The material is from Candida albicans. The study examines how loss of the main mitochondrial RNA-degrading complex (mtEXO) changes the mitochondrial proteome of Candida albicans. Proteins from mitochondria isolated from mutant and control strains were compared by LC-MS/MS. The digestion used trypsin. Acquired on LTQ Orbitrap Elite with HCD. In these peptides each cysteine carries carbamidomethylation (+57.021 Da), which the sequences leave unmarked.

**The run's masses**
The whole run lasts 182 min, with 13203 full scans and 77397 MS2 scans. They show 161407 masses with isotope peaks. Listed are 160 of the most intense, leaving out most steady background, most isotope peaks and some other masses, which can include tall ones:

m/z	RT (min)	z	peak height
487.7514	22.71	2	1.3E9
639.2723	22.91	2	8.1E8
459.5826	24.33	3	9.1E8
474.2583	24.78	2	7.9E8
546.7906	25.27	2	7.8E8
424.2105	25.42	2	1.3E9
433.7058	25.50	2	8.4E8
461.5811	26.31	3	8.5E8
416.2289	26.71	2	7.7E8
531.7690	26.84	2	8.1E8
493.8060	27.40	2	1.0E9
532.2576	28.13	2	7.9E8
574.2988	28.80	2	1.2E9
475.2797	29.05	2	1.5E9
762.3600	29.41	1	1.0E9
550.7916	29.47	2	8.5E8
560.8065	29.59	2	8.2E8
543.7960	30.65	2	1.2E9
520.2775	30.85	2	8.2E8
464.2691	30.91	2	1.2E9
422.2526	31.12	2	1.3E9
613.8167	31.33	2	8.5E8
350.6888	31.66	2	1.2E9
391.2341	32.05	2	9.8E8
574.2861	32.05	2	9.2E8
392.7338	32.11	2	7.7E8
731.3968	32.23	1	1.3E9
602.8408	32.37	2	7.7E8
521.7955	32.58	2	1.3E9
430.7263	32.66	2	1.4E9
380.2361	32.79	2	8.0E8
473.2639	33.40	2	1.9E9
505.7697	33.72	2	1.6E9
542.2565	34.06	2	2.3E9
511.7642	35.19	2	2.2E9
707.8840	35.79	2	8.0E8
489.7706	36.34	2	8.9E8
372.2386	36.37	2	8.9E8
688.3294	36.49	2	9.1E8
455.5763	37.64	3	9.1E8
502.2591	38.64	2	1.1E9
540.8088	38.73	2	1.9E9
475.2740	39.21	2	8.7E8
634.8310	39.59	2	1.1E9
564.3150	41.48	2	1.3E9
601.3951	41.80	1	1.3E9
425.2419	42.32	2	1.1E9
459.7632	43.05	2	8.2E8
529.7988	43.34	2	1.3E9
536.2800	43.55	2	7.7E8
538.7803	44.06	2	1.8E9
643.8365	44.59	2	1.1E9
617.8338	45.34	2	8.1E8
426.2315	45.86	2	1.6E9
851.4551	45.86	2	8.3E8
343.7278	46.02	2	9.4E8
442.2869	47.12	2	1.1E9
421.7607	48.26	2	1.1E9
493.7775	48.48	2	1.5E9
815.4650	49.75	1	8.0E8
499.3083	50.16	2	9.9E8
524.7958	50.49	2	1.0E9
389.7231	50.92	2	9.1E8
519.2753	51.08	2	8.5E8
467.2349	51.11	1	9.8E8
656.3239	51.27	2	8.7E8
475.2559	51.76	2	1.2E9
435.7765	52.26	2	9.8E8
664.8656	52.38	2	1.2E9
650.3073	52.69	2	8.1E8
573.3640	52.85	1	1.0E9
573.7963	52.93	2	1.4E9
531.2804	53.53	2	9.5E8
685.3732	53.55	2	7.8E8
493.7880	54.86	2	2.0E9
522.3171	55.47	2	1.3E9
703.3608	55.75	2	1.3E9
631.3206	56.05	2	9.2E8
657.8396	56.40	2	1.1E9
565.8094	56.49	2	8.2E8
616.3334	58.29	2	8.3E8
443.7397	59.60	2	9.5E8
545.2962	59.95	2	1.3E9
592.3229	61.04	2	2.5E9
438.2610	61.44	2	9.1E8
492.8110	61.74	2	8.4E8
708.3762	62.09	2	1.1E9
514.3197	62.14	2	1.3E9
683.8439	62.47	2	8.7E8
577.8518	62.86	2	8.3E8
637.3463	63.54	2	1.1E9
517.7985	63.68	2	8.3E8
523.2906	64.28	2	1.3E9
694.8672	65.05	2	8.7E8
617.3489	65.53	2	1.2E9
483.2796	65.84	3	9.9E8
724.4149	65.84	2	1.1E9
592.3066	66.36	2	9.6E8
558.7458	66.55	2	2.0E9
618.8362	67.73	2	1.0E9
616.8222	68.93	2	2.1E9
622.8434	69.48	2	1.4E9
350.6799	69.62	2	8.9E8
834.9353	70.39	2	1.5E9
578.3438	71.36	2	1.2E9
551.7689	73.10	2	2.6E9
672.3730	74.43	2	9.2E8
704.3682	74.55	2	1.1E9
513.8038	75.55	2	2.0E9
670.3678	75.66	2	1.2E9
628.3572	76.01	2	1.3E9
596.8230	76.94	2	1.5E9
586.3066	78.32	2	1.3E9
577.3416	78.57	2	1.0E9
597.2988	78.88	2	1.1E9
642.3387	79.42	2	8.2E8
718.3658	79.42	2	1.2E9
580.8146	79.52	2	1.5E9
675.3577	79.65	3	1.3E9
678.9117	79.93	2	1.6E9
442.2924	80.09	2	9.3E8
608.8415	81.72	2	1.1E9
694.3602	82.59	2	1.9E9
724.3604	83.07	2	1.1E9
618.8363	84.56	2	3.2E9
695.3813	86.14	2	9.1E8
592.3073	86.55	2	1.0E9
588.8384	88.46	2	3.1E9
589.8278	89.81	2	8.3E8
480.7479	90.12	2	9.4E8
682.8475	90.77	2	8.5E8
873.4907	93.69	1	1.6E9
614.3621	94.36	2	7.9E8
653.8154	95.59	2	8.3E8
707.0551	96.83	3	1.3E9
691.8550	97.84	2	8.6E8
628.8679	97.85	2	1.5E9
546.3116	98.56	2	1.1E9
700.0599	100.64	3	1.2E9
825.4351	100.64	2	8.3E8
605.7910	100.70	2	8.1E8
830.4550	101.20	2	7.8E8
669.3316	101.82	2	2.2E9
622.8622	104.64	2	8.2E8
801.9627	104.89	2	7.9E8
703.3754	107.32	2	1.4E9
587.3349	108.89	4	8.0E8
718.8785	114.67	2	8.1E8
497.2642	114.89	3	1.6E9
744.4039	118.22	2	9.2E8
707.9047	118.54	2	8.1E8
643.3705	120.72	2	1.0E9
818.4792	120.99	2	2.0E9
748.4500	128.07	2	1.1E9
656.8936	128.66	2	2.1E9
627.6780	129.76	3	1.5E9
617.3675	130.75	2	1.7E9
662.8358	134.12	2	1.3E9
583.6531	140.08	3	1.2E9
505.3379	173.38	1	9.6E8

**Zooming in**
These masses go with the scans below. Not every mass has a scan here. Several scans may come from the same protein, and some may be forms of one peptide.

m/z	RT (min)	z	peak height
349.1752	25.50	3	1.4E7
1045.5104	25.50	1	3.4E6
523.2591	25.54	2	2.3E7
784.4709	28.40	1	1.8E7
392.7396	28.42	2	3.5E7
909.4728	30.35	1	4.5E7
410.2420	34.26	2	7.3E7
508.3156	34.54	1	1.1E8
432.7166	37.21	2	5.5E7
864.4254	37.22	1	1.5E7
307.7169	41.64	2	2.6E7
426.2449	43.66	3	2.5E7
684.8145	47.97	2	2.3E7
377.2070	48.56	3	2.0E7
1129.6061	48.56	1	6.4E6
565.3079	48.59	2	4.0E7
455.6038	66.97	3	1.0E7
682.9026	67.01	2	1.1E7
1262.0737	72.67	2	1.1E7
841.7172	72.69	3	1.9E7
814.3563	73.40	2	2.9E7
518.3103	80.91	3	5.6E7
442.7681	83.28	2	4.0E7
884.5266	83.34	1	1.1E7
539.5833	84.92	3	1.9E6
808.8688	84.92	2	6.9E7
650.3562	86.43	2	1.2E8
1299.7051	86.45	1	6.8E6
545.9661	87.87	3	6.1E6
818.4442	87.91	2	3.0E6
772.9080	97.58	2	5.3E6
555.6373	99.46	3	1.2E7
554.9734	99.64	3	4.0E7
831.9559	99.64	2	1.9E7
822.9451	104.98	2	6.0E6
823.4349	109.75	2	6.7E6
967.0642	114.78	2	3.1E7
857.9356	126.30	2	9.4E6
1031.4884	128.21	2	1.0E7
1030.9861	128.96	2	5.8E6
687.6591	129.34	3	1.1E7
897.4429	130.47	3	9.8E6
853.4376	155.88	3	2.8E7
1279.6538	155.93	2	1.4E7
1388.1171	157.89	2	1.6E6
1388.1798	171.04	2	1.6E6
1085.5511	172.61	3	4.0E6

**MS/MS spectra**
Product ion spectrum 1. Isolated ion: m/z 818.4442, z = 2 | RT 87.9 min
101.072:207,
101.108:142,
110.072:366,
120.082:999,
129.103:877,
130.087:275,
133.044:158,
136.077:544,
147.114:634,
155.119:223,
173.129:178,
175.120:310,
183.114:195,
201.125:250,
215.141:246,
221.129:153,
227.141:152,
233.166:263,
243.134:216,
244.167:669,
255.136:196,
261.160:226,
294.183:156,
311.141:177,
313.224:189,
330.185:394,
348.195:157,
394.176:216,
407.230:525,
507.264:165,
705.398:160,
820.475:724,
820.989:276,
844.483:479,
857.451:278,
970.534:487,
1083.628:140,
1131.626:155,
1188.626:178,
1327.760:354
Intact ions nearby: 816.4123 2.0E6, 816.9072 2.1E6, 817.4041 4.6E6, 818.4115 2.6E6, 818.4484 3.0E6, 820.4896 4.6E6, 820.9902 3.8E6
Top hit: VTFVFAHQIGQYPK as its M+1 isotope
ID confidence: 99%
Not ruled out: -
Fragment ions:
147.114,y1 +K
244.167,y2 +P
407.230,y3 +Y
705.398,y6 +IGQ
1188.626,y10
201.125,b2 +VT
348.195,b3 +F
129.103,y1-18
130.087,y1-17
227.141,y2-17
183.114,b2-18
330.185,b3-18
173.129,a2
101.072,Imm-Q
101.108,Imm-K
110.072,Imm-H
120.082,Imm-F
136.077,Imm-Y

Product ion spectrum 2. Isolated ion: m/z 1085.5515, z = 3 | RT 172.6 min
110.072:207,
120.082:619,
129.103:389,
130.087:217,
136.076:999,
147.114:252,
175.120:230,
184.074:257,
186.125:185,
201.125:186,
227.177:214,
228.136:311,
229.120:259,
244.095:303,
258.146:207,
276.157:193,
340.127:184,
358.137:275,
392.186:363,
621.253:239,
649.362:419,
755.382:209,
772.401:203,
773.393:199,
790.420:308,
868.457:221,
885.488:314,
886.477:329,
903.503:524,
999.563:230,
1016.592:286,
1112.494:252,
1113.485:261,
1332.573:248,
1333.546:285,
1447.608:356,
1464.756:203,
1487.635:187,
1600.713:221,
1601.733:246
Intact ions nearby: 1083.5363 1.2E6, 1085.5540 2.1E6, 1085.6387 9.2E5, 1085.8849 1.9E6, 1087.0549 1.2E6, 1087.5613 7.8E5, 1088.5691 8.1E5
Top hit: GETPELLNVLNIVITSIDGYSDENEYLSR as its M+1 isotope
ID confidence: 55%
Not ruled out: -
Fragment ions:
175.120,y1 +R
1112.494,y9
1332.573,y11 +GY
1447.608,y12 +D
136.076,Imm-Y

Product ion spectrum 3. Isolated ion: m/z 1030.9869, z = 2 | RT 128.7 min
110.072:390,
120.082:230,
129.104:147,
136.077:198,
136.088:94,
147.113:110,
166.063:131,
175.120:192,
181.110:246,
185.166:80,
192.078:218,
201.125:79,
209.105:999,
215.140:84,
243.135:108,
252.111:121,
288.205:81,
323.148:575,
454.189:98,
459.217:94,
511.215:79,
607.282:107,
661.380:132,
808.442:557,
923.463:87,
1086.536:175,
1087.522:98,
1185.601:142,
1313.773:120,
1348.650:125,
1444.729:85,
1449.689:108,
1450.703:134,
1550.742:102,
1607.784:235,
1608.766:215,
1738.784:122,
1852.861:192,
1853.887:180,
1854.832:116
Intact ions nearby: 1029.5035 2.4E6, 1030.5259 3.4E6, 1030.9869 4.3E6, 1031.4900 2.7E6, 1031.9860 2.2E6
Top hit: AHNMGTTYVYDFPELFR
ID confidence: 99%
Not ruled out: -
Fragment ions:
175.120,y1 +R
808.442,y6
923.463,y7 +D
1086.536,y8 +Y
1185.601,y9 +V
1348.650,y10 +Y
1449.689,y11 +T
1550.742,y12 +T
1607.784,y13 +G
1852.861,y15 +NM
209.105,b2 +AH
323.148,b3 +N
454.189,b4 +M
511.215,b5 +G
181.110,a2
215.140,int. EL-28
243.135,int. EL
252.111,int. HN
110.072,Imm-H
120.082,Imm-F
136.077,Imm-Y
1450.703,y11 13C

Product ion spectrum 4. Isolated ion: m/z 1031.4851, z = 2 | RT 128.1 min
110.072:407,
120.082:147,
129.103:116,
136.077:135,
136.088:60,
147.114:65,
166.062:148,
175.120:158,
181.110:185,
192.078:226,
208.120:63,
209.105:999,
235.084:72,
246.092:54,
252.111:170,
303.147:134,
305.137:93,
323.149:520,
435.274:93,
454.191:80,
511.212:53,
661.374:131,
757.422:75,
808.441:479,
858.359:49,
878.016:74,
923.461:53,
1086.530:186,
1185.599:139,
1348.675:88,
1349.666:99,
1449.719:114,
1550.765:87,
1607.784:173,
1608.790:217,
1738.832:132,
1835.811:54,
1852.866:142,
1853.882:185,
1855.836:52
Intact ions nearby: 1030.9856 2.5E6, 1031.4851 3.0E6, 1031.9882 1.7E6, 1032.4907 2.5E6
Top hit: AHNMGTTYVYDFPELFR as its M+1 isotope
ID confidence: 99%
Not ruled out: -
Fragment ions:
175.120,y1 +R
435.274,y3 +LF
661.374,y5 +PE
808.441,y6 +F
923.461,y7 +D
1086.530,y8 +Y
1185.599,y9 +V
1348.675,y10 +Y
1449.719,y11 +T
1550.765,y12 +T
1607.784,y13 +G
1738.832,y14 +M
1852.866,y15 +N
209.105,b2 +AH
323.149,b3 +N
454.191,b4 +M
511.212,b5 +G
305.137,b3-18
858.359,b8-18
181.110,a2
246.092,int. NM
252.111,int. HN
110.072,Imm-H
120.082,Imm-F
136.077,Imm-Y
1608.790,y13 13C
1853.882,y15 13C

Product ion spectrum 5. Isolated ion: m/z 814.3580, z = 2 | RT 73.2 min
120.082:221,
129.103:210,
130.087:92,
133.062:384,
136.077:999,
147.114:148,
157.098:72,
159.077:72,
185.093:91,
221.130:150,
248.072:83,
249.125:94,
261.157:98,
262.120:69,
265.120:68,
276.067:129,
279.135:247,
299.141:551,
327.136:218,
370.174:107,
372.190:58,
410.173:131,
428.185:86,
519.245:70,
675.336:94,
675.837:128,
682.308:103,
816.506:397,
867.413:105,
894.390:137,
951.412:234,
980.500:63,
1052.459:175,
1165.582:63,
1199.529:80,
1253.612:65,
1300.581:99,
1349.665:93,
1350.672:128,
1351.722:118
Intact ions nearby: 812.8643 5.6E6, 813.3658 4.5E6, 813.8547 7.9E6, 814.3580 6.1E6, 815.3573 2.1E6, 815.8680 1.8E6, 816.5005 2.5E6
Top hit: YYTFTGPDYEENK as its M+1 isotope
ID confidence: 99%
Not ruled out: -
Fragment ions:
147.114,y1 +K
261.157,y2 +N
519.245,y4 +EE
682.308,y5 +Y
894.390,y7 +PD
951.412,y8 +G
1052.459,y9 +T
1199.529,y10 +F
1300.581,y11 +T
327.136,b2 +YY
428.185,b3 +T
129.103,y1-18
130.087,y1-17
372.190,y3-18
410.173,b3-18
299.141,a2
159.077,int. TG
221.130,int. TF-28
249.125,int. TF
265.120,int. YT
120.082,Imm-F
136.077,Imm-Y

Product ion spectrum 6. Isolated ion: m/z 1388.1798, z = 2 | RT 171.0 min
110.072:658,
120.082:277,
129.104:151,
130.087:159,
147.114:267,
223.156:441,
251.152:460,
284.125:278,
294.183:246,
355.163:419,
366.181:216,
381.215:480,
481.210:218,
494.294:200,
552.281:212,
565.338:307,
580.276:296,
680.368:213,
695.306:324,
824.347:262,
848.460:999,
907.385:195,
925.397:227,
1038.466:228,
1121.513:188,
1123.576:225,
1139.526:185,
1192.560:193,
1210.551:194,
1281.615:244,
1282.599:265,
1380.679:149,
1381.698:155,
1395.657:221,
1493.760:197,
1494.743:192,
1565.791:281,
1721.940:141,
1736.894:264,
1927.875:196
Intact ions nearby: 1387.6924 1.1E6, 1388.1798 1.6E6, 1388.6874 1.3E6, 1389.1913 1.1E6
Top hit: HLDDVDETLTAALEQFQPADAISFK as its M+1 isotope
ID confidence: 55%
Not ruled out: HLDDVDETLTAALEQ[+0.9840]FQPADAISFK, 40%
Fragment ions, taking the likeliest candidate:
147.114,y1 +K
294.183,y2 +F
381.215,y3 +S
494.294,y4 +I
565.338,y5 +A
680.368,y6 +D
848.460,y8 +PA
1123.576,y10 +FQ
1380.679,y12 +EQ
1493.760,y13 +L
1736.894,y16 +TAA
251.152,b2 +HL
366.181,b3 +D
481.210,b4 +D
580.276,b5 +V
695.306,b6 +D
824.347,b7 +E
925.397,b8 +T
1038.466,b9 +L
1139.526,b10 +T
1210.551,b11 +A
1281.615,b12 +A
129.104,y1-18
130.087,y1-17
907.385,b8-18
1121.513,b10-18
1192.560,b11-18
223.156,a2
552.281,a5
284.125,int. PAD
355.163,int. PADA
110.072,Imm-H
120.082,Imm-F

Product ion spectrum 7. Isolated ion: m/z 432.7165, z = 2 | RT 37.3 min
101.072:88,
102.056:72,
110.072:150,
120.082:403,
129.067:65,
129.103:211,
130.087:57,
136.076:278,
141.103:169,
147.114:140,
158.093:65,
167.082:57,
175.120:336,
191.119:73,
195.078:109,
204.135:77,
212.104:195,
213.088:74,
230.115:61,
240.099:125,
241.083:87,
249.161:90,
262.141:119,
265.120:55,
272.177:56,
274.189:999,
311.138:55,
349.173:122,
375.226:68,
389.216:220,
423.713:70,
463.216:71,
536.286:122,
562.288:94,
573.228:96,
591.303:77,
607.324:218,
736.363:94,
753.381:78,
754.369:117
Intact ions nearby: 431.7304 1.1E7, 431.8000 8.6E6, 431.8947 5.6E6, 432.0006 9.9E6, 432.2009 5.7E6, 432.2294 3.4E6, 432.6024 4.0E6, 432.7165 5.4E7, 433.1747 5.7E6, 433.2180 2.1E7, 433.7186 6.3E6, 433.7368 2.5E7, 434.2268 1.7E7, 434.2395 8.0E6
Top hit: QEAFDVR
ID confidence: 99%
Not ruled out: -
Fragment ions:
175.120,y1 +R
274.189,y2 +V
389.216,y3 +D
536.286,y4 +F
607.324,y5 +A
736.363,y6 +E
158.093,y1-17
240.099,b2-18
241.083,b2-17
311.138,b3-18
573.228,b5-18
101.072,a1
230.115,a2
423.713,precursor-18^2+
102.056,Imm-E
120.082,Imm-F

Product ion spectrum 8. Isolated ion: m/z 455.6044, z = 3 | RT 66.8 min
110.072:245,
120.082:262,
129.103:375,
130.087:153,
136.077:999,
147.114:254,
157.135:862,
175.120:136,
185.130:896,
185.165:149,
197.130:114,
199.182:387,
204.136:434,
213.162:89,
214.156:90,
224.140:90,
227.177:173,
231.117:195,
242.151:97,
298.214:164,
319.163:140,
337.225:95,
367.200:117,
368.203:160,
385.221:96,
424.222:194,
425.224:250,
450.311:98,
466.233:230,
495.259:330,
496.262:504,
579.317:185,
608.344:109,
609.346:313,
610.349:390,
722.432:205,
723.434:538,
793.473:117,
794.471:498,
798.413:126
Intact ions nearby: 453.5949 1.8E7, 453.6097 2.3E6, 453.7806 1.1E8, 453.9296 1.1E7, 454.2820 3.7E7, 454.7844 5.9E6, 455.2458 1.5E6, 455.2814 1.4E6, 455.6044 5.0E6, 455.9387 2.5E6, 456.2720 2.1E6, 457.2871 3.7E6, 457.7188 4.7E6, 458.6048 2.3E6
Top hit: QLIIVANDITHK
ID confidence: 90%
Not ruled out: -
Fragment ions:
147.114,y1 +K
385.221,y3 +TH
798.413,y7
242.151,b2 +QL
129.103,y1-18
130.087,y1-17
610.349,y11-17^2+
224.140,b2-18
337.225,b3-18
450.311,b4-18
214.156,a2
110.072,Imm-H

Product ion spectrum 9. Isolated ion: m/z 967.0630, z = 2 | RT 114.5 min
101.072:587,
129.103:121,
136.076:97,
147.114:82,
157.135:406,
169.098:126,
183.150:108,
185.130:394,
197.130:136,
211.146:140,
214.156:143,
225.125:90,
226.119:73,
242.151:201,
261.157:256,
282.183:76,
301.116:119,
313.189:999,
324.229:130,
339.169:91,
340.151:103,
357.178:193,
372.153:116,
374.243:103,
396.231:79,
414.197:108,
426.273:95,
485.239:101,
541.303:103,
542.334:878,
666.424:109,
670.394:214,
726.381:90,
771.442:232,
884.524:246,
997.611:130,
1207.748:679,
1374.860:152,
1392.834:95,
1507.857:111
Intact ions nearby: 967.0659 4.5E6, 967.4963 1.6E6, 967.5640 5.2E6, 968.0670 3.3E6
Top hit: AIQIDGQPIILTGAPAINK
ID confidence: 99%
Not ruled out: -
Fragment ions:
147.114,y1 +K
261.157,y2 +N
374.243,y3 +I
542.334,y5 +PA
670.394,y7 +GA
771.442,y8 +T
884.524,y9 +L
997.611,y10 +I
1207.748,y12 +PI
1392.834,y14 +GQ
1507.857,y15 +D
185.130,b2 +AI
313.189,b3 +Q
426.273,b4 +I
541.303,b5 +D
726.381,b7 +GQ
129.103,y1-18
157.135,a2
169.098,int. AP
183.150,int. PI-28
211.146,int. PI
214.156,int. IQ-28
226.119,int. QP
242.151,int. IQ
282.183,int. PAI
301.116,int. DGQ
324.229,int. PII
357.178,int. QID
101.072,Imm-Q

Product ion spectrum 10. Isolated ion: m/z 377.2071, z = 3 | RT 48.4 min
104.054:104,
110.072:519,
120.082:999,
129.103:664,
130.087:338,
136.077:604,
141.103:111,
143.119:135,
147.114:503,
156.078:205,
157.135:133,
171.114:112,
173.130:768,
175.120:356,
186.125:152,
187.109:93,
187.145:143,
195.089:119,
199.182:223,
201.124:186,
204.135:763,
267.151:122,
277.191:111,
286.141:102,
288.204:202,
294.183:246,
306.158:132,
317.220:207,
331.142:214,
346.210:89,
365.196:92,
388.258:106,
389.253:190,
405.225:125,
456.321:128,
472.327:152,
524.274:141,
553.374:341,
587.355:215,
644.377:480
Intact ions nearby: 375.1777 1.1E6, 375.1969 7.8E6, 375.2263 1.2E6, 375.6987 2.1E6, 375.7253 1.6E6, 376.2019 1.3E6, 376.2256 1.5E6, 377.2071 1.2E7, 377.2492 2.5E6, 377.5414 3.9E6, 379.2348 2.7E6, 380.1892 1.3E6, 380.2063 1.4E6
Top hit: NIHVYDAIGK
ID confidence: 99%
Not ruled out: -
Fragment ions:
147.114,y1 +K
204.135,y2 +G
317.220,y3 +I
388.258,y4 +A
365.196,b3 +NIH
129.103,y1-18
130.087,y1-17
186.125,y2-18
187.109,y2-17
110.072,Imm-H
136.077,Imm-Y

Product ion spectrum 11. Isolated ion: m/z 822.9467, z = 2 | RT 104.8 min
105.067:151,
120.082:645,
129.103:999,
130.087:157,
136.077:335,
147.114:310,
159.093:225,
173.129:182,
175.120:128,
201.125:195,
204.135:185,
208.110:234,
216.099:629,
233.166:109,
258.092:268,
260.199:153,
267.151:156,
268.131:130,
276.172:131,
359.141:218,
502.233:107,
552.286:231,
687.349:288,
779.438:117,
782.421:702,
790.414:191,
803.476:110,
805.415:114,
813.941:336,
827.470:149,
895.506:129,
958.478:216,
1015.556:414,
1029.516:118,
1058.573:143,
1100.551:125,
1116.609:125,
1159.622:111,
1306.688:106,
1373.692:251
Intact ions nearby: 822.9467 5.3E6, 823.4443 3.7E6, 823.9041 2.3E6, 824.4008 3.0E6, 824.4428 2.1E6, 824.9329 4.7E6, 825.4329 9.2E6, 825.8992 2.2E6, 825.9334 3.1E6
Top hit: QPIFTYIPPNGELR
ID confidence: 90%
Not ruled out: -
Fragment ions:
175.120,y1 +R
782.421,y7
895.506,y8 +I
1058.573,y9 +Y
1159.622,y10 +T
1306.688,y11 +F
208.110,b2-18
813.941,precursor-18^2+
120.082,Imm-F
136.077,Imm-Y

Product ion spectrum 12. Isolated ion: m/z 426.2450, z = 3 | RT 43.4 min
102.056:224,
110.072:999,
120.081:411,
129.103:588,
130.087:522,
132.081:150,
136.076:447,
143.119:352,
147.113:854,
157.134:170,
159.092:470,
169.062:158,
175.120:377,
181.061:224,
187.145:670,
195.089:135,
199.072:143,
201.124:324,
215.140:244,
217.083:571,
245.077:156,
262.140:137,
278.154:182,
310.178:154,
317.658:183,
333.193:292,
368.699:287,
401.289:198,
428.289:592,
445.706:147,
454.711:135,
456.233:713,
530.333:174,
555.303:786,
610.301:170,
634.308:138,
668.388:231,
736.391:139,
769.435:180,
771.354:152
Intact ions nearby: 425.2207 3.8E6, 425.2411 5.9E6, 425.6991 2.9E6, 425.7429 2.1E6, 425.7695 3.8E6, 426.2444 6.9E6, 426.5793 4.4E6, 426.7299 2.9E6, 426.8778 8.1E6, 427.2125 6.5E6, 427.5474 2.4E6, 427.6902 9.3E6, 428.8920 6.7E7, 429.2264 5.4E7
Top hit: HREPNLEIIR
ID confidence: 90%
Not ruled out: -
Fragment ions:
175.120,y1 +R
401.289,y3 +II
530.333,y4 +E
634.308,b5
317.658,b5^2+
102.056,Imm-E
110.072,Imm-H

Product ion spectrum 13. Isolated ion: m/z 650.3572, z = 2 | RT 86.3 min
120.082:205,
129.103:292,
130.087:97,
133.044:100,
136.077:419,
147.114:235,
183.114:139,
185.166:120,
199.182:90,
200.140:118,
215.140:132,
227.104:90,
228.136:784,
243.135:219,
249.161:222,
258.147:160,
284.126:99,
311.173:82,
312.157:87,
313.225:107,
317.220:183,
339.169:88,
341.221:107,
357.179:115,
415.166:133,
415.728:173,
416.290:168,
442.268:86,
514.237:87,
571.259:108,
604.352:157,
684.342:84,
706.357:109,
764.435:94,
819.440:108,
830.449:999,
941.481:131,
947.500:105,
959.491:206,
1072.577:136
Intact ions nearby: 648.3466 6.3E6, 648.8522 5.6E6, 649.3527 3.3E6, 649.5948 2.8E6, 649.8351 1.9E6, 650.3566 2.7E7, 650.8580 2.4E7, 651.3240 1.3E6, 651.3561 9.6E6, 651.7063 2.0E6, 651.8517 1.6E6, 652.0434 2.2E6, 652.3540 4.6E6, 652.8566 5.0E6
Top hit: AGVLEPEGMVGIK
ID confidence: 99%
Not ruled out: -
Fragment ions:
147.114,y1 +K
317.220,y3 +GI
416.290,y4 +V
604.352,y6 +GM
830.449,y8 +PE
415.728,y8^2+
959.491,y9 +E
1072.577,y10 +L
228.136,b3 +AGV
341.221,b4 +L
129.103,y1-18
130.087,y1-17
941.481,y9-18
200.140,a3
313.225,a4
215.140,int. LE-28
227.104,int. EP
243.135,int. LE
284.126,int. PEG
415.166,int. PEGM
514.237,int. PEGMV
571.259,int. PEGMVG

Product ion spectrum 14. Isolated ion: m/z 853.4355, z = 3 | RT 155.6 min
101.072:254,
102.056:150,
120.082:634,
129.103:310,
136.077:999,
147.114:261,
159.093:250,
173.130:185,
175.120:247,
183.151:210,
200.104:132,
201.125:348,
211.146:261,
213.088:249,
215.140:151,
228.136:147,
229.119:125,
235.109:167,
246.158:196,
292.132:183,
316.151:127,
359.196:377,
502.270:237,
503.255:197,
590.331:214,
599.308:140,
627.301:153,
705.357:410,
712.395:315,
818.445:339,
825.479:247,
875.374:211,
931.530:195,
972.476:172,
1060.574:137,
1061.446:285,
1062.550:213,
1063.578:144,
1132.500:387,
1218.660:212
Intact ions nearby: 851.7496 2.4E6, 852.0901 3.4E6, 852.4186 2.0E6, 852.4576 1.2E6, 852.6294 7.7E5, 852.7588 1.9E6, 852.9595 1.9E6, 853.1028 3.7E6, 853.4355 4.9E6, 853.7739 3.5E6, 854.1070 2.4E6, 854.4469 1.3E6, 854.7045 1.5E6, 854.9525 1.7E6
Top hit: IGVAEELIPLYQVAWNEEGSPDK as its M+1 isotope
ID confidence: 85%
Not ruled out: -
Fragment ions:
147.114,y1 +K
359.196,y3 +PD
503.255,y5 +GS
875.374,y8 +NEE
1132.500,y10 +AW
599.308,b6
712.395,b7 +L
825.479,b8 +I
129.103,y1-18
228.136,int. GVA
502.270,int. PLYQ
101.072,Imm-Q
102.056,Imm-E
136.077,Imm-Y
159.093,Imm-W

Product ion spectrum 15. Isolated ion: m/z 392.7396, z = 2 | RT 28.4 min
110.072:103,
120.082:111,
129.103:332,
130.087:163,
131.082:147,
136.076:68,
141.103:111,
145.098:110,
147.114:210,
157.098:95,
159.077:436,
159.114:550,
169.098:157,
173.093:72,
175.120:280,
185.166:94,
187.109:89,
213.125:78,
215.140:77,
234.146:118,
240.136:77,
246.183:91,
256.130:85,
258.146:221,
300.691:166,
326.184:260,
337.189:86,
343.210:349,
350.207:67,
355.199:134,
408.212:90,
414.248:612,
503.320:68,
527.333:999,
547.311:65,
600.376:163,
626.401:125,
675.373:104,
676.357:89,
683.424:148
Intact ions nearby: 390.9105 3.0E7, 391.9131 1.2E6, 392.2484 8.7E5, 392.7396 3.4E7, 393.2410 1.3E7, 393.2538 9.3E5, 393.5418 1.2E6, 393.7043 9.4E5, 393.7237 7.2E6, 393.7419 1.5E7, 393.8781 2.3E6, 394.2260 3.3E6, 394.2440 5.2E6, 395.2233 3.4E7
Top hit: TGVLAPAR
ID confidence: 99%
Not ruled out: -
Fragment ions:
175.120,y1 +R
343.210,y3 +PA
414.248,y4 +A
527.333,y5 +L
626.401,y6 +V
683.424,y7 +G
159.077,b2 +TG
258.146,b3 +V
326.184,y3-17
240.136,b3-18
131.082,a2
129.103,int. GV-28
141.103,int. AP-28
157.098,int. GV
169.098,int. AP

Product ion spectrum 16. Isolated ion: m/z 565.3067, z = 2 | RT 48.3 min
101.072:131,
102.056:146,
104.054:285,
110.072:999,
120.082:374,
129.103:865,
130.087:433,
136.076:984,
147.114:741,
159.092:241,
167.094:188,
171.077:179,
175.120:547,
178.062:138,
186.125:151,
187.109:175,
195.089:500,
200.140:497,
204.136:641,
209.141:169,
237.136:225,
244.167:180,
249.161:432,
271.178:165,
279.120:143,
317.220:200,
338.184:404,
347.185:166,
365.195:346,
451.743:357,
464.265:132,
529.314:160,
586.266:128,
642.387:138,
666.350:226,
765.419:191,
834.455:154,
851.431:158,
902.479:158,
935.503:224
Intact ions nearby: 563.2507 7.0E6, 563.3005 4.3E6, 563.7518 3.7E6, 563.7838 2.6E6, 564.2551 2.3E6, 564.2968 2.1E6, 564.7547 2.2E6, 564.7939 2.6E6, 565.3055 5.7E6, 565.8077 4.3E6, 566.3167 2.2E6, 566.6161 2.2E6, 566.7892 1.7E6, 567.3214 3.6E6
Same neutral mass as scan 10, at another charge and at about the same time. The peaks in common include scan 10's b3, y1, y2 and y3.
Top hit: NIHVYDAIGK
ID confidence: 99%
Not ruled out: -
Fragment ions:
147.114,y1 +K
204.136,y2 +G
317.220,y3 +I
666.350,y6 +YDA
765.419,y7 +V
902.479,y8 +H
451.743,y8^2+
365.195,b3 +NIH
464.265,b4 +V
129.103,y1-18
130.087,y1-17
186.125,y2-18
187.109,y2-17
347.185,b3-18
200.140,a2
209.141,int. HV-28
237.136,int. HV
110.072,Imm-H
136.076,Imm-Y

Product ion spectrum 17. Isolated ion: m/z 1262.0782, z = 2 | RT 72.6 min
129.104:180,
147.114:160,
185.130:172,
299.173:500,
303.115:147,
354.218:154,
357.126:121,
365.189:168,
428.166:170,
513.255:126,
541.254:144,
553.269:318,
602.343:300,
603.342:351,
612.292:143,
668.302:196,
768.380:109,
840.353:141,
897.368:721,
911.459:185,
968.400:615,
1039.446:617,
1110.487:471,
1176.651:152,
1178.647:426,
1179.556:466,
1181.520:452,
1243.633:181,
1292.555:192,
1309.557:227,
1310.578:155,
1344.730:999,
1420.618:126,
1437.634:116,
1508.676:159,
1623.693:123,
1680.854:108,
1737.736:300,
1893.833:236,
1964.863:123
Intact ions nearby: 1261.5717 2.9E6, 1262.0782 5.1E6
Top hit: LANMGAAGVNDAQQAAAAGGDDSTSMK as its M+1 isotope
ID confidence: 99%
Not ruled out: -
Fragment ions:
147.114,y1 +K
365.189,y3 +SM
553.269,y5 +ST
668.302,y6 +D
840.353,y8 +GD
897.368,y9 +G
968.400,y10 +A
1039.446,y11 +A
1110.487,y12 +A
1181.520,y13 +A
1309.557,y14 +Q
1437.634,y15 +Q
1508.676,y16 +A
1623.693,y17 +D
1737.736,y18 +N
1893.833,y20 +GV
1964.863,y21 +A
185.130,b2 +LA
299.173,b3 +N
129.104,y1-18
1292.555,y14-17
1420.618,y15-17
541.254,b6-17
612.292,b7-17
768.380,b9-17
303.115,int. NMG

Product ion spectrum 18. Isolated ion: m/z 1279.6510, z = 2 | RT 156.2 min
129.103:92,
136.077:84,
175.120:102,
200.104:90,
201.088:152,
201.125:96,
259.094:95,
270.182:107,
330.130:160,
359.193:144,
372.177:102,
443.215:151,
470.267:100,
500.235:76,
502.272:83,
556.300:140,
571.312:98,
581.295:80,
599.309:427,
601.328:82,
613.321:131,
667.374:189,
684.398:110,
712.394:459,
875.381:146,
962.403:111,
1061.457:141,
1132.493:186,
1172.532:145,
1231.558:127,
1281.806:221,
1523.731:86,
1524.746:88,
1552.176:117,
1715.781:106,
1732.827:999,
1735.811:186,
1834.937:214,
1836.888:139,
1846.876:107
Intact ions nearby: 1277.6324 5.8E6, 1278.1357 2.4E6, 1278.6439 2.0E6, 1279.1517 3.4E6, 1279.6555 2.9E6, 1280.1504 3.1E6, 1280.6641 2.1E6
Top hit: IGVAEELIPLYQVAWNEEGSPDK as its M+1 isotope
ID confidence: 90%
Not ruled out: -
Fragment ions:
359.193,y3 +PDK
875.381,y8
1061.457,y9 +W
1132.493,y10 +A
1231.558,y11 +V
1732.827,y15
270.182,b3 +IGV
470.267,b5 +AE
599.309,b6 +E
712.394,b7 +L
129.103,y1-18
1715.781,y15-17
581.295,b6-18
571.312,a6
684.398,a7
201.088,int. AE
259.094,int. EE
330.130,int. AEE
372.177,int. EEL
443.215,int. AEEL
502.272,int. PLYQ
136.077,Imm-Y

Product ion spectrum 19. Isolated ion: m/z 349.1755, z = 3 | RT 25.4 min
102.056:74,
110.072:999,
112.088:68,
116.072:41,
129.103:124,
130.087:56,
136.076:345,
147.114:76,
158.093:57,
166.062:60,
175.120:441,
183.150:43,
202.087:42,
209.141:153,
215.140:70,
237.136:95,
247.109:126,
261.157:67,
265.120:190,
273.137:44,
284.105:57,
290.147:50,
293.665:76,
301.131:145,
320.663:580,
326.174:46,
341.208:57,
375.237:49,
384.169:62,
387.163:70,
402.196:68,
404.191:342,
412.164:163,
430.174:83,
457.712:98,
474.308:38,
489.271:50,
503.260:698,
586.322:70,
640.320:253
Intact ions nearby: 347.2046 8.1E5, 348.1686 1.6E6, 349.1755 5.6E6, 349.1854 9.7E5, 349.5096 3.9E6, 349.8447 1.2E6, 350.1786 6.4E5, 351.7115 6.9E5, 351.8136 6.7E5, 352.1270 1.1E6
Top hit: IEYHVNDR
ID confidence: 99%
Not ruled out: -
Fragment ions:
175.120,y1 +R
290.147,y2 +D
404.191,y3 +N
503.260,y4 +V
640.320,y5 +H
320.663,y5^2+
402.196,y6^2+ +Y
158.093,y1-17
387.163,y3-17
457.712,y7-18^2+
215.140,a2
209.141,int. HV-28
237.136,int. HV
273.137,int. YH-28
301.131,int. YH
412.164,int. EYH-18
430.174,int. EYH
102.056,Imm-E
110.072,Imm-H
112.088,Imm-R-17
136.076,Imm-Y

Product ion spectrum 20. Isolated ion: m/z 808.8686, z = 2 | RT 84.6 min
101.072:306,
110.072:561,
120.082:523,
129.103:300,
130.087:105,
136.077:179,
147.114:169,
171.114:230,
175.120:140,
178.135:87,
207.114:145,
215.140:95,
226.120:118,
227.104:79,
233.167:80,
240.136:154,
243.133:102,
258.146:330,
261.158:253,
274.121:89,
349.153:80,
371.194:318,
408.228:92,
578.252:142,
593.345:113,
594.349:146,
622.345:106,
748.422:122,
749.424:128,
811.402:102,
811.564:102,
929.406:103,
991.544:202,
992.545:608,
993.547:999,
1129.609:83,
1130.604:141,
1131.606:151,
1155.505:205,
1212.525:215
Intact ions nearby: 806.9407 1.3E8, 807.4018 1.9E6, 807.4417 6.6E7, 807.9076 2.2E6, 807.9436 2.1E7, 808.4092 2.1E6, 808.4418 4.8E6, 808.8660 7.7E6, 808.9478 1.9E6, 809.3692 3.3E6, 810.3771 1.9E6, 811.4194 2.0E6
Top hit: IGSFGPEEDNYFNK
ID confidence: 99%
Not ruled out: -
Fragment ions:
147.114,y1 +K
261.158,y2 +N
408.228,y3 +F
929.406,y7
1155.505,y9 +PE
578.252,y9^2+
1212.525,y10 +G
171.114,b2 +IG
258.146,b3 +S
129.103,y1-18
130.087,y1-17
240.136,b3-18
349.153,int. GSFG
120.082,Imm-F
136.077,Imm-Y

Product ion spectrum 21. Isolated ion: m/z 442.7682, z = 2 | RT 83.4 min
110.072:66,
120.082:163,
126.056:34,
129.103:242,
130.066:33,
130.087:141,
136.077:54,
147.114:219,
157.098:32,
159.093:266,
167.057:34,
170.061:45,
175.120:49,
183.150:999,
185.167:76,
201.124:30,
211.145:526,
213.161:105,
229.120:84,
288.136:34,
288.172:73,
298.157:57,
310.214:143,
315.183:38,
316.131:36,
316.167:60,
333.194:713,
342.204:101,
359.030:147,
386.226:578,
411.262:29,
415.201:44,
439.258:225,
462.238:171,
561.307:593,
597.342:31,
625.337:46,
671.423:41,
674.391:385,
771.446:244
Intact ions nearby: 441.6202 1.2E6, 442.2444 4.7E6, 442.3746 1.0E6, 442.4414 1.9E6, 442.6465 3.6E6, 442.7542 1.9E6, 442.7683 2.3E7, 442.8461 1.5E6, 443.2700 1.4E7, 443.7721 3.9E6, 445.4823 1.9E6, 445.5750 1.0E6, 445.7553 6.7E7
Top hit: LPIVEWK
ID confidence: 99%
Not ruled out: -
Fragment ions:
147.114,y1 +K
333.194,y2 +W
462.238,y3 +E
561.307,y4 +V
674.391,y5 +I
771.446,y6 +P
386.226,y6^2+
211.145,b2 +LP
129.103,y1-18
130.087,y1-17
315.183,y2-18
316.167,y2-17
183.150,a2
185.167,int. IV-28
201.124,int. VE-28
213.161,int. IV
229.120,int. VE
288.136,int. EW-28
310.214,int. PIV
316.131,int. EW
342.204,int. IVE
415.201,int. VEW
439.258,int. PIVE
625.337,int. PIVEW
159.093,Imm-W

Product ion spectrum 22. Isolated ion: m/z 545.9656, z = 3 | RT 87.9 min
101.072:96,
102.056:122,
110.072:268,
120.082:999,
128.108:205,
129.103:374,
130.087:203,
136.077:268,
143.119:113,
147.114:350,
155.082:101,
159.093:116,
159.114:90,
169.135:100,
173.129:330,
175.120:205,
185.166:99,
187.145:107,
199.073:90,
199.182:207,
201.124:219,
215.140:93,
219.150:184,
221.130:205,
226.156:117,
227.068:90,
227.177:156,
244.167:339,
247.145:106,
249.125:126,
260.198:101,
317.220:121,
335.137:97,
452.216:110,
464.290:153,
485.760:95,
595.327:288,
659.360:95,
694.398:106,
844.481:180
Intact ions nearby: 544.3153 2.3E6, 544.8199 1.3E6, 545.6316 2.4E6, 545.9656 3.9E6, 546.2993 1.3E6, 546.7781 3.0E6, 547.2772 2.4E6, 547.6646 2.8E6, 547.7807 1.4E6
Top hit: VTFVFAHQIGQYPK as its M+1 isotope
ID confidence: 65%
Not ruled out: -
Fragment ions:
147.114,y1 +K
244.167,y2 +P
485.760,y8^2+
201.124,b2 +VT
129.103,y1-18
130.087,y1-17
226.156,y2-18
173.129,a2
219.150,int. FV-28
221.130,int. TF-28
247.145,int. FV
249.125,int. TF
101.072,Imm-Q
110.072,Imm-H
120.082,Imm-F
136.077,Imm-Y

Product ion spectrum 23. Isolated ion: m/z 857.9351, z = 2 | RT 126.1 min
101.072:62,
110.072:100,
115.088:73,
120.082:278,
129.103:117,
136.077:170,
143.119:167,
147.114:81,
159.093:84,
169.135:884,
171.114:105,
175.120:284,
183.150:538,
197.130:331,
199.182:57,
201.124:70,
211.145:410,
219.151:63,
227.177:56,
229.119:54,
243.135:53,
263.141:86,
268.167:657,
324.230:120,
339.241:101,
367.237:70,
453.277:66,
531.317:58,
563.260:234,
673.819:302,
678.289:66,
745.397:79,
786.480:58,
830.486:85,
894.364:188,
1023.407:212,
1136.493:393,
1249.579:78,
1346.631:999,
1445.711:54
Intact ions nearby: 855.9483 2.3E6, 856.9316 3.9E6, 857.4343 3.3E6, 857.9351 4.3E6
Top hit: GLPVPILESEDSWDR as its M+2 isotope
ID confidence: 99%
Not ruled out: -
Fragment ions:
175.120,y1 +R
563.260,y4 +SWD
678.289,y5 +D
894.364,y7 +SE
1023.407,y8 +E
1136.493,y9 +L
1249.579,y10 +I
1346.631,y11 +P
673.819,y11^2+
1445.711,y12 +V
171.114,b2 +GL
268.167,b3 +P
367.237,b4 +V
143.119,a2
339.241,a4
169.135,int. PV-28
183.150,int. LP-28
197.130,int. PV
199.182,int. IL-28
211.145,int. LP
227.177,int. IL
243.135,int. LE
324.230,int. PIL
453.277,int. PILE
159.093,Imm-W

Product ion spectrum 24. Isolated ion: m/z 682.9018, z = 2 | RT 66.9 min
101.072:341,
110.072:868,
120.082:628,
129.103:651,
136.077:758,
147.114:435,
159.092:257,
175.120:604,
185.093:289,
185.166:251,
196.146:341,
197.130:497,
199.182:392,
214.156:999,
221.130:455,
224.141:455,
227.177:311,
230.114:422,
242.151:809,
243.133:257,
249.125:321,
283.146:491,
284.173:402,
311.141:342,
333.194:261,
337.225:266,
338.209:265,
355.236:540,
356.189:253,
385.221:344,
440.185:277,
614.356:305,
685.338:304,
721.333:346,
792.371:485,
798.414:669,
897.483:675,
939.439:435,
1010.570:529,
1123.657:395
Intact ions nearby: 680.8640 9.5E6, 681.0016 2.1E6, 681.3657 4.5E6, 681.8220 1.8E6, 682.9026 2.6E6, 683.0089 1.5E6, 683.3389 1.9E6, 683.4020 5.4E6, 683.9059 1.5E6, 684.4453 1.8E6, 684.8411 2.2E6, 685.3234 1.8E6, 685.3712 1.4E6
Same neutral mass as scan 8, at another charge and at about the same time. Recurring here: that scan's b2, y1, y3 and y7.
Top hit: QLIIVANDITHK
ID confidence: 99%
Not ruled out: -
Fragment ions:
147.114,y1 +K
284.173,y2 +H
385.221,y3 +T
798.414,y7
897.483,y8 +V
1010.570,y9 +I
1123.657,y10 +I
242.151,b2 +QL
355.236,b3 +I
129.103,y1-18
224.141,b2-18
337.225,b3-18
338.209,b3-17
101.072,a1
214.156,a2
199.182,int. LI-28
227.177,int. LI
110.072,Imm-H

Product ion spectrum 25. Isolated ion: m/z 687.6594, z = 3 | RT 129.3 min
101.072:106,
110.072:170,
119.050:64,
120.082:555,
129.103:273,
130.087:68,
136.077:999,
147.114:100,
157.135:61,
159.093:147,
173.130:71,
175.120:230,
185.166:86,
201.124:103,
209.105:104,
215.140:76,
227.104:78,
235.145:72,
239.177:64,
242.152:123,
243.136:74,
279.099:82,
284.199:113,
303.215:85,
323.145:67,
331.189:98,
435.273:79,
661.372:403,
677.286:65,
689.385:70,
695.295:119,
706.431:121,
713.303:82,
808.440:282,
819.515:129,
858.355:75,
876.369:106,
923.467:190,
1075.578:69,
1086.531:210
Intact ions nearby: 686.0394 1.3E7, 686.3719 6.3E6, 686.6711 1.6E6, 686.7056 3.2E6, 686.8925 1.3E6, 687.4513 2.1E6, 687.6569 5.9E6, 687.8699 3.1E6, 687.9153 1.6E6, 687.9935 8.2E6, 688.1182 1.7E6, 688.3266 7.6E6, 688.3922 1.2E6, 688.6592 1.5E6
Same neutral mass as scan 3, in a different charge state. Shared peaks include that scan's b2, b3, y1, y6, y7 and y8.
Top hit: AHNMGTTYVYDFPELFR
ID confidence: 99%
Not ruled out: -
Fragment ions:
175.120,y1 +R
435.273,y3 +LF
661.372,y5 +PE
331.189,y5^2+
808.440,y6 +F
923.467,y7 +D
1086.531,y8 +Y
209.105,b2 +AH
323.145,b3 +N
713.303,b7
876.369,b8 +Y
695.295,b7-18
858.355,b8-18
215.140,int. EL-28
227.104,int. PE
243.136,int. EL
279.099,int. YD
110.072,Imm-H
120.082,Imm-F
136.077,Imm-Y

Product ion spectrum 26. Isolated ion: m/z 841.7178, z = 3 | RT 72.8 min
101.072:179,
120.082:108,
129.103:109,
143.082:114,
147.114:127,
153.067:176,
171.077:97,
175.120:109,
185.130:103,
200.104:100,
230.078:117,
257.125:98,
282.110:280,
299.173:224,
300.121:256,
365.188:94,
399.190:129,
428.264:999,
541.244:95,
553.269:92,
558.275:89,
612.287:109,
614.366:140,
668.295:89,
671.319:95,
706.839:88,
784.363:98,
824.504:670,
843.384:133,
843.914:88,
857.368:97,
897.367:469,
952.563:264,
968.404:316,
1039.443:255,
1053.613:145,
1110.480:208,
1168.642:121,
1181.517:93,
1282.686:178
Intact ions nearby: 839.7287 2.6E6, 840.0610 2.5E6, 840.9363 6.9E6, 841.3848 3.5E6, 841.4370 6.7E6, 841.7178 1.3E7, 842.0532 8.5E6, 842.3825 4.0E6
Top hit: LANMGAAGVNDAQQAAAAGGDDSTSMK as its M+1 isotope
ID confidence: 90%
Not ruled out: -
Fragment ions:
147.114,y1 +K
365.188,y3 +SM
553.269,y5 +ST
668.295,y6 +D
897.367,y9 +GGD
968.404,y10 +A
1039.443,y11 +A
1110.480,y12 +A
1181.517,y13 +A
185.130,b2 +LA
299.173,b3 +N
558.275,b6 +MGA
129.103,y1-18
541.244,b6-17
612.287,b7-17
200.104,int. GAA
230.078,int. GGD
257.125,int. GAAG
101.072,Imm-Q

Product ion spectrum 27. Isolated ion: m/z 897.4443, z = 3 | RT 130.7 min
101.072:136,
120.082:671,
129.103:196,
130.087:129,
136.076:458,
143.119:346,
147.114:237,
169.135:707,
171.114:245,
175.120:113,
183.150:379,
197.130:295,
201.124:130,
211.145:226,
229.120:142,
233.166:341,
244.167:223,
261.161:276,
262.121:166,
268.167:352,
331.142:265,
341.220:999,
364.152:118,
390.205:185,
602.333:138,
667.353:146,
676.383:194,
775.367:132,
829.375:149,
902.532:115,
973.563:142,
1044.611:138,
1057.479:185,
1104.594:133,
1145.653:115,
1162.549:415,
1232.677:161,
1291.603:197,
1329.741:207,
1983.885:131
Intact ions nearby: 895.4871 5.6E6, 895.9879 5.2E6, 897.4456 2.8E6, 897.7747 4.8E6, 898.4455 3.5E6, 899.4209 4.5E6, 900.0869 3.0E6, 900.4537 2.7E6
Top hit: GLPVPILESEDSWDRDVDYYPPK
ID confidence: 90%
Not ruled out: -
Fragment ions:
147.114,y1 +K
244.167,y2 +P
341.220,y3 +P
667.353,y5 +YY
1057.479,y17^2+
1162.549,y19^2+ +PI
171.114,b2 +GL
268.167,b3 +P
129.103,y1-18
130.087,y1-17
143.119,a2
136.076,Imm-Y

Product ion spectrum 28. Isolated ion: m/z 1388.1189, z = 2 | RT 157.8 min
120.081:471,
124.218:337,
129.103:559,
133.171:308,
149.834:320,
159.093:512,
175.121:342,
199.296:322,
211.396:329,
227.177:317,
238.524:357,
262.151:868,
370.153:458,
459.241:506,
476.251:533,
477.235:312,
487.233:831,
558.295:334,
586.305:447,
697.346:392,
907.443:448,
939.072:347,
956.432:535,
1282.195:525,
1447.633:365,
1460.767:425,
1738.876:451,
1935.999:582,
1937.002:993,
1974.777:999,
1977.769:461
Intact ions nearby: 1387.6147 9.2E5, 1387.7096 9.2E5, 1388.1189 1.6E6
Top hit: GGSWVVVDPTINSDMMEMYADVDSR as its M+1 isotope
ID confidence: 90%
Not ruled out: -
Fragment ions:
175.121,y1 +R
262.151,y2 +S
476.251,y4 +VD
956.432,y8
487.233,b5
586.305,b6 +V
370.153,b4-18
459.241,a5
159.093,Imm-W

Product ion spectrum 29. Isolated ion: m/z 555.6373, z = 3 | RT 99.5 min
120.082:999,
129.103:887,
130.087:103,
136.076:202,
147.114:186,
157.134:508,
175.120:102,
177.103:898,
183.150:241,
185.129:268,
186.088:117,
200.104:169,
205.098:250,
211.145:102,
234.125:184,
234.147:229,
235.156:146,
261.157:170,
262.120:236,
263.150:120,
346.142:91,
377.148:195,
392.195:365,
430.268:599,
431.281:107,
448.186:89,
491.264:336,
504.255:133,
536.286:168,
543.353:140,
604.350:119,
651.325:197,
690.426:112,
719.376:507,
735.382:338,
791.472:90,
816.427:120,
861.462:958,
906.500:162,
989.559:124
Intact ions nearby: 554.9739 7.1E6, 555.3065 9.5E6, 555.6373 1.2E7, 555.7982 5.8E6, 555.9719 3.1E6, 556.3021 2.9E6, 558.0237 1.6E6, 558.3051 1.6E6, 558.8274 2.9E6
Top hit: LAN[+0.9840]FDIKPIFTNNR as its M+1 isotope
ID confidence: 70%
Not ruled out: LANFDIKPIFTNNR as its M+2 isotope, 15%
Fragment ions, taking the likeliest candidate:
175.120,y1 +R
504.255,y4 +TNN
651.325,y5 +F
861.462,y7 +PI
989.559,y8 +K
185.129,b2 +LA
157.134,a2
120.082,Imm-F

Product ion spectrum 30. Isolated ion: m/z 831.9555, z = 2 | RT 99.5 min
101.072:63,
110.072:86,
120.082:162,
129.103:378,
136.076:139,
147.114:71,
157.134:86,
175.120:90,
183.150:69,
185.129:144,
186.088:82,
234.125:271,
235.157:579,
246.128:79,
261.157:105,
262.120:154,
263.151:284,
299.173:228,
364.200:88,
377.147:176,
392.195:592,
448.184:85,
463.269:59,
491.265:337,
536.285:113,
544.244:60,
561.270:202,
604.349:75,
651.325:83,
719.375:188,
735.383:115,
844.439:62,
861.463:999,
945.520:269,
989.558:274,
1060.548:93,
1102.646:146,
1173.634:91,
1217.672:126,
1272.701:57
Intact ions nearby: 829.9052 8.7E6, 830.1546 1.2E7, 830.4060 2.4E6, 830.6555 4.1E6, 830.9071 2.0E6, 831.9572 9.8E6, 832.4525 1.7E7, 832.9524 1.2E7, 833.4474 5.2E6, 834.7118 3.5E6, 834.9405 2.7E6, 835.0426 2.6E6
Top hit: LANFDIKPIFTNNR
ID confidence: 99%
Not ruled out: -
Fragment ions:
175.120,y1 +R
651.325,y5
861.463,y7 +PI
989.558,y8 +K
1102.646,y9 +I
1217.672,y10 +D
185.129,b2 +LA
299.173,b3 +N
561.270,b5 +FD
844.439,y7-17
544.244,b5-17
157.134,a2
377.147,int. NFD
448.184,int. ANFD
120.082,Imm-F

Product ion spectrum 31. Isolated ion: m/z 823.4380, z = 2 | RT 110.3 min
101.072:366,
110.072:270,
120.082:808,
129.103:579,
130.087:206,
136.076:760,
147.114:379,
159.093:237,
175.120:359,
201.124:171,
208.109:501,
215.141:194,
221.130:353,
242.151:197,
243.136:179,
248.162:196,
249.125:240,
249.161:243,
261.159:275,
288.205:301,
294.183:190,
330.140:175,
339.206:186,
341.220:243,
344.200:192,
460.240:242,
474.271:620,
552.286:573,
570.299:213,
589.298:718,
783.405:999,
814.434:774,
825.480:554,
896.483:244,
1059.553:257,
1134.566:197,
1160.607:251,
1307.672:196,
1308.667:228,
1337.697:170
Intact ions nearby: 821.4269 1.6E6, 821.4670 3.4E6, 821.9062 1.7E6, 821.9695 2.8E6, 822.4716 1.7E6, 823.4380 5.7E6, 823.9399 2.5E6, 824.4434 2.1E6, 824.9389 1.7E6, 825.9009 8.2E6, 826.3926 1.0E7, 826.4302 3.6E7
Compared with scan 11, this peptide measures about 0.98 Da heavier. The peaks in common include scan 11's y1. Moved by the same mass: scan 11's y7 to 783.405, y8 to 896.483, y9 to 1059.553, y10 to 1160.607, y11 to 1307.672.
Top hit: QPIFTYIPPN[+0.9840]GELR
ID confidence: 99%
Not ruled out: -
Fragment ions:
175.120,y1 +R
288.205,y2 +L
474.271,y4 +GE
589.298,y5 +N[+0.9840]
783.405,y7 +PP
896.483,y8 +I
1059.553,y9 +Y
1160.607,y10 +T
1307.672,y11 +F
339.206,b3 +QPI
208.109,b2-18
570.299,b5-17
101.072,a1
814.434,precursor-18^2+
215.141,int. EL-28
221.130,int. FT-28
243.136,int. EL
249.125,int. FT
120.082,Imm-F
136.076,Imm-Y
1308.667,y11 13C

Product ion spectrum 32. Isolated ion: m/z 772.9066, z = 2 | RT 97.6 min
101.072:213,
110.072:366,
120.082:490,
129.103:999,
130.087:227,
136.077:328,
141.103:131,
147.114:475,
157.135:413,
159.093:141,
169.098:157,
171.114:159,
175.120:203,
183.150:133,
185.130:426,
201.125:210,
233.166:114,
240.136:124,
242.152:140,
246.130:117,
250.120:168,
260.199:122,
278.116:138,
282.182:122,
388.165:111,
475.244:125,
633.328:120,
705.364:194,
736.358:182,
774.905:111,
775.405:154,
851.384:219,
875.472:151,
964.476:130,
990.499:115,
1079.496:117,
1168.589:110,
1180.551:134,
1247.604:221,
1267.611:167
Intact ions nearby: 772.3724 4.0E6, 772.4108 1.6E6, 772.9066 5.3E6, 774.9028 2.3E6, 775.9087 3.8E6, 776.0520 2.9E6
Top hit: AIIGAEDGLGVECLK
ID confidence: 99%
Not ruled out: -
Fragment ions:
147.114,y1 +K
260.199,y2 +L
705.364,y6
875.472,y8 +GL
990.499,y9 +D
1247.604,y12 +GAE
185.130,b2 +AI
129.103,y1-18
130.087,y1-17
1267.611,b13-18
157.135,a2
242.152,int. IGA
Probably co-isolated: KEFIDLSSQSTDIDFNHYR (3+, m/z 772.37): y1 175.120, y3 475.244, b5 633.328, y5 736.358, y6 851.384, y7 964.476, y8 1079.496, y9 1180.551

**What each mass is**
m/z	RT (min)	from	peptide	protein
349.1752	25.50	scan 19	IEYHVNDR	ACC1
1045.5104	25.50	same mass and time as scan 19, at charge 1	IEYHVNDR	ACC1
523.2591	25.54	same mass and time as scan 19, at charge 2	IEYHVNDR	ACC1
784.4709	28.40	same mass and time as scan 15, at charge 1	TGVLAPAR	ACC1
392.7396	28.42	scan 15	TGVLAPAR	ACC1
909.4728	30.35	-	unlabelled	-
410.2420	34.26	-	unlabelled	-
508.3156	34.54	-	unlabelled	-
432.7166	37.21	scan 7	QEAFDVR	ACC1
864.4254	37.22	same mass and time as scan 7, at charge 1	QEAFDVR	ACC1
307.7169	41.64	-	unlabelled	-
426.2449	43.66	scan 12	HREPNLEIIR	ACC1
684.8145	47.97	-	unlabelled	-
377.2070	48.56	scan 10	NIHVYDAIGK	ACC1
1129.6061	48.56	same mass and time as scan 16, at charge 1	NIHVYDAIGK	ACC1
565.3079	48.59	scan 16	NIHVYDAIGK	ACC1
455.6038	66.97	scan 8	QLIIVANDITHK	ACC1
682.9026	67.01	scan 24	QLIIVANDITHK	ACC1
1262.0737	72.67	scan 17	LANMGAAGVNDAQQAAAAGGDDSTSMK as its M+1 isotope	ACC1
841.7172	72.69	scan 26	LANMGAAGVNDAQQAAAAGGDDSTSMK as its M+1 isotope	ACC1
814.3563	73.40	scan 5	YYTFTGPDYEENK as its M+1 isotope	ACC1
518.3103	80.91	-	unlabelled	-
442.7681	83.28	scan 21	LPIVEWK	ACC1
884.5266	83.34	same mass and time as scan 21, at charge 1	LPIVEWK	ACC1
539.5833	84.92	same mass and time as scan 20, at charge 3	IGSFGPEEDNYFNK	ACC1
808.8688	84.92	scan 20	IGSFGPEEDNYFNK	ACC1
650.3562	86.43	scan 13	AGVLEPEGMVGIK	ACC1
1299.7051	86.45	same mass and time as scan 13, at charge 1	AGVLEPEGMVGIK	ACC1
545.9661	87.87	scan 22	VTFVFAHQIGQYPK as its M+1 isotope (uncertain)	ACC1, if the peptide is right
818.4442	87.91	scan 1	VTFVFAHQIGQYPK as its M+1 isotope	ACC1
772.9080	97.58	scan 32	AIIGAEDGLGVECLK	ACC1
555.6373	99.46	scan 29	LAN[+0.9840]FDIKPIFTNNR as its M+1 isotope (uncertain)	ACC1
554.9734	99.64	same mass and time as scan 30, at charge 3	LANFDIKPIFTNNR	ACC1
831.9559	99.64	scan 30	LANFDIKPIFTNNR	ACC1
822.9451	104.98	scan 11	QPIFTYIPPNGELR	ACC1
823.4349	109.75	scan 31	QPIFTYIPPN[+0.9840]GELR	ACC1
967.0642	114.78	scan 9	AIQIDGQPIILTGAPAINK	ACC1
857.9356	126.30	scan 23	GLPVPILESEDSWDR as its M+2 isotope	ACC1
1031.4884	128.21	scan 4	AHNMGTTYVYDFPELFR as its M+1 isotope	ACC1
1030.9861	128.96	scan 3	AHNMGTTYVYDFPELFR	ACC1
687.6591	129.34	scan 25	AHNMGTTYVYDFPELFR	ACC1
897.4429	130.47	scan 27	GLPVPILESEDSWDRDVDYYPPK	ACC1
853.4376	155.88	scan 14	IGVAEELIPLYQVAWNEEGSPDK as its M+1 isotope	ACC1
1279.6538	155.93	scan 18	IGVAEELIPLYQVAWNEEGSPDK as its M+1 isotope	ACC1
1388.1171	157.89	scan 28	GGSWVVVDPTINSDMMEMYADVDSR as its M+1 isotope	ACC1
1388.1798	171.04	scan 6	HLDDVDETLTAALEQFQPADAISFK as its M+1 isotope (uncertain)	ACC1
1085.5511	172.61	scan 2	GETPELLNVLNIVITSIDGYSDENEYLSR as its M+1 isotope (uncertain)	ACC1, if the peptide is right

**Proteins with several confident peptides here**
- Scans 1, 3, 4, 5, 6, 7, 8, 9, 10, 11, 12, 13, 14, 15, 16, 17, 18, 19, 20, 21, 23, 24, 25, 26, 27, 28, 29, 30, 31 and 32: 22 peptides of Acetyl-CoA carboxylase (ACC1, A0A1D8PRR7). These scans cover residues 1101-1110, 1155-1169, 1172-1198, 1220-1252, 1303-1329, 1347-1370, 1541-1557, 1620-1645, 1668-1690, 1731-1745, 1785-1803, 1854-1883 and 2022-2073 of its 2271 residues. Scans 2 and 22 may belong here too.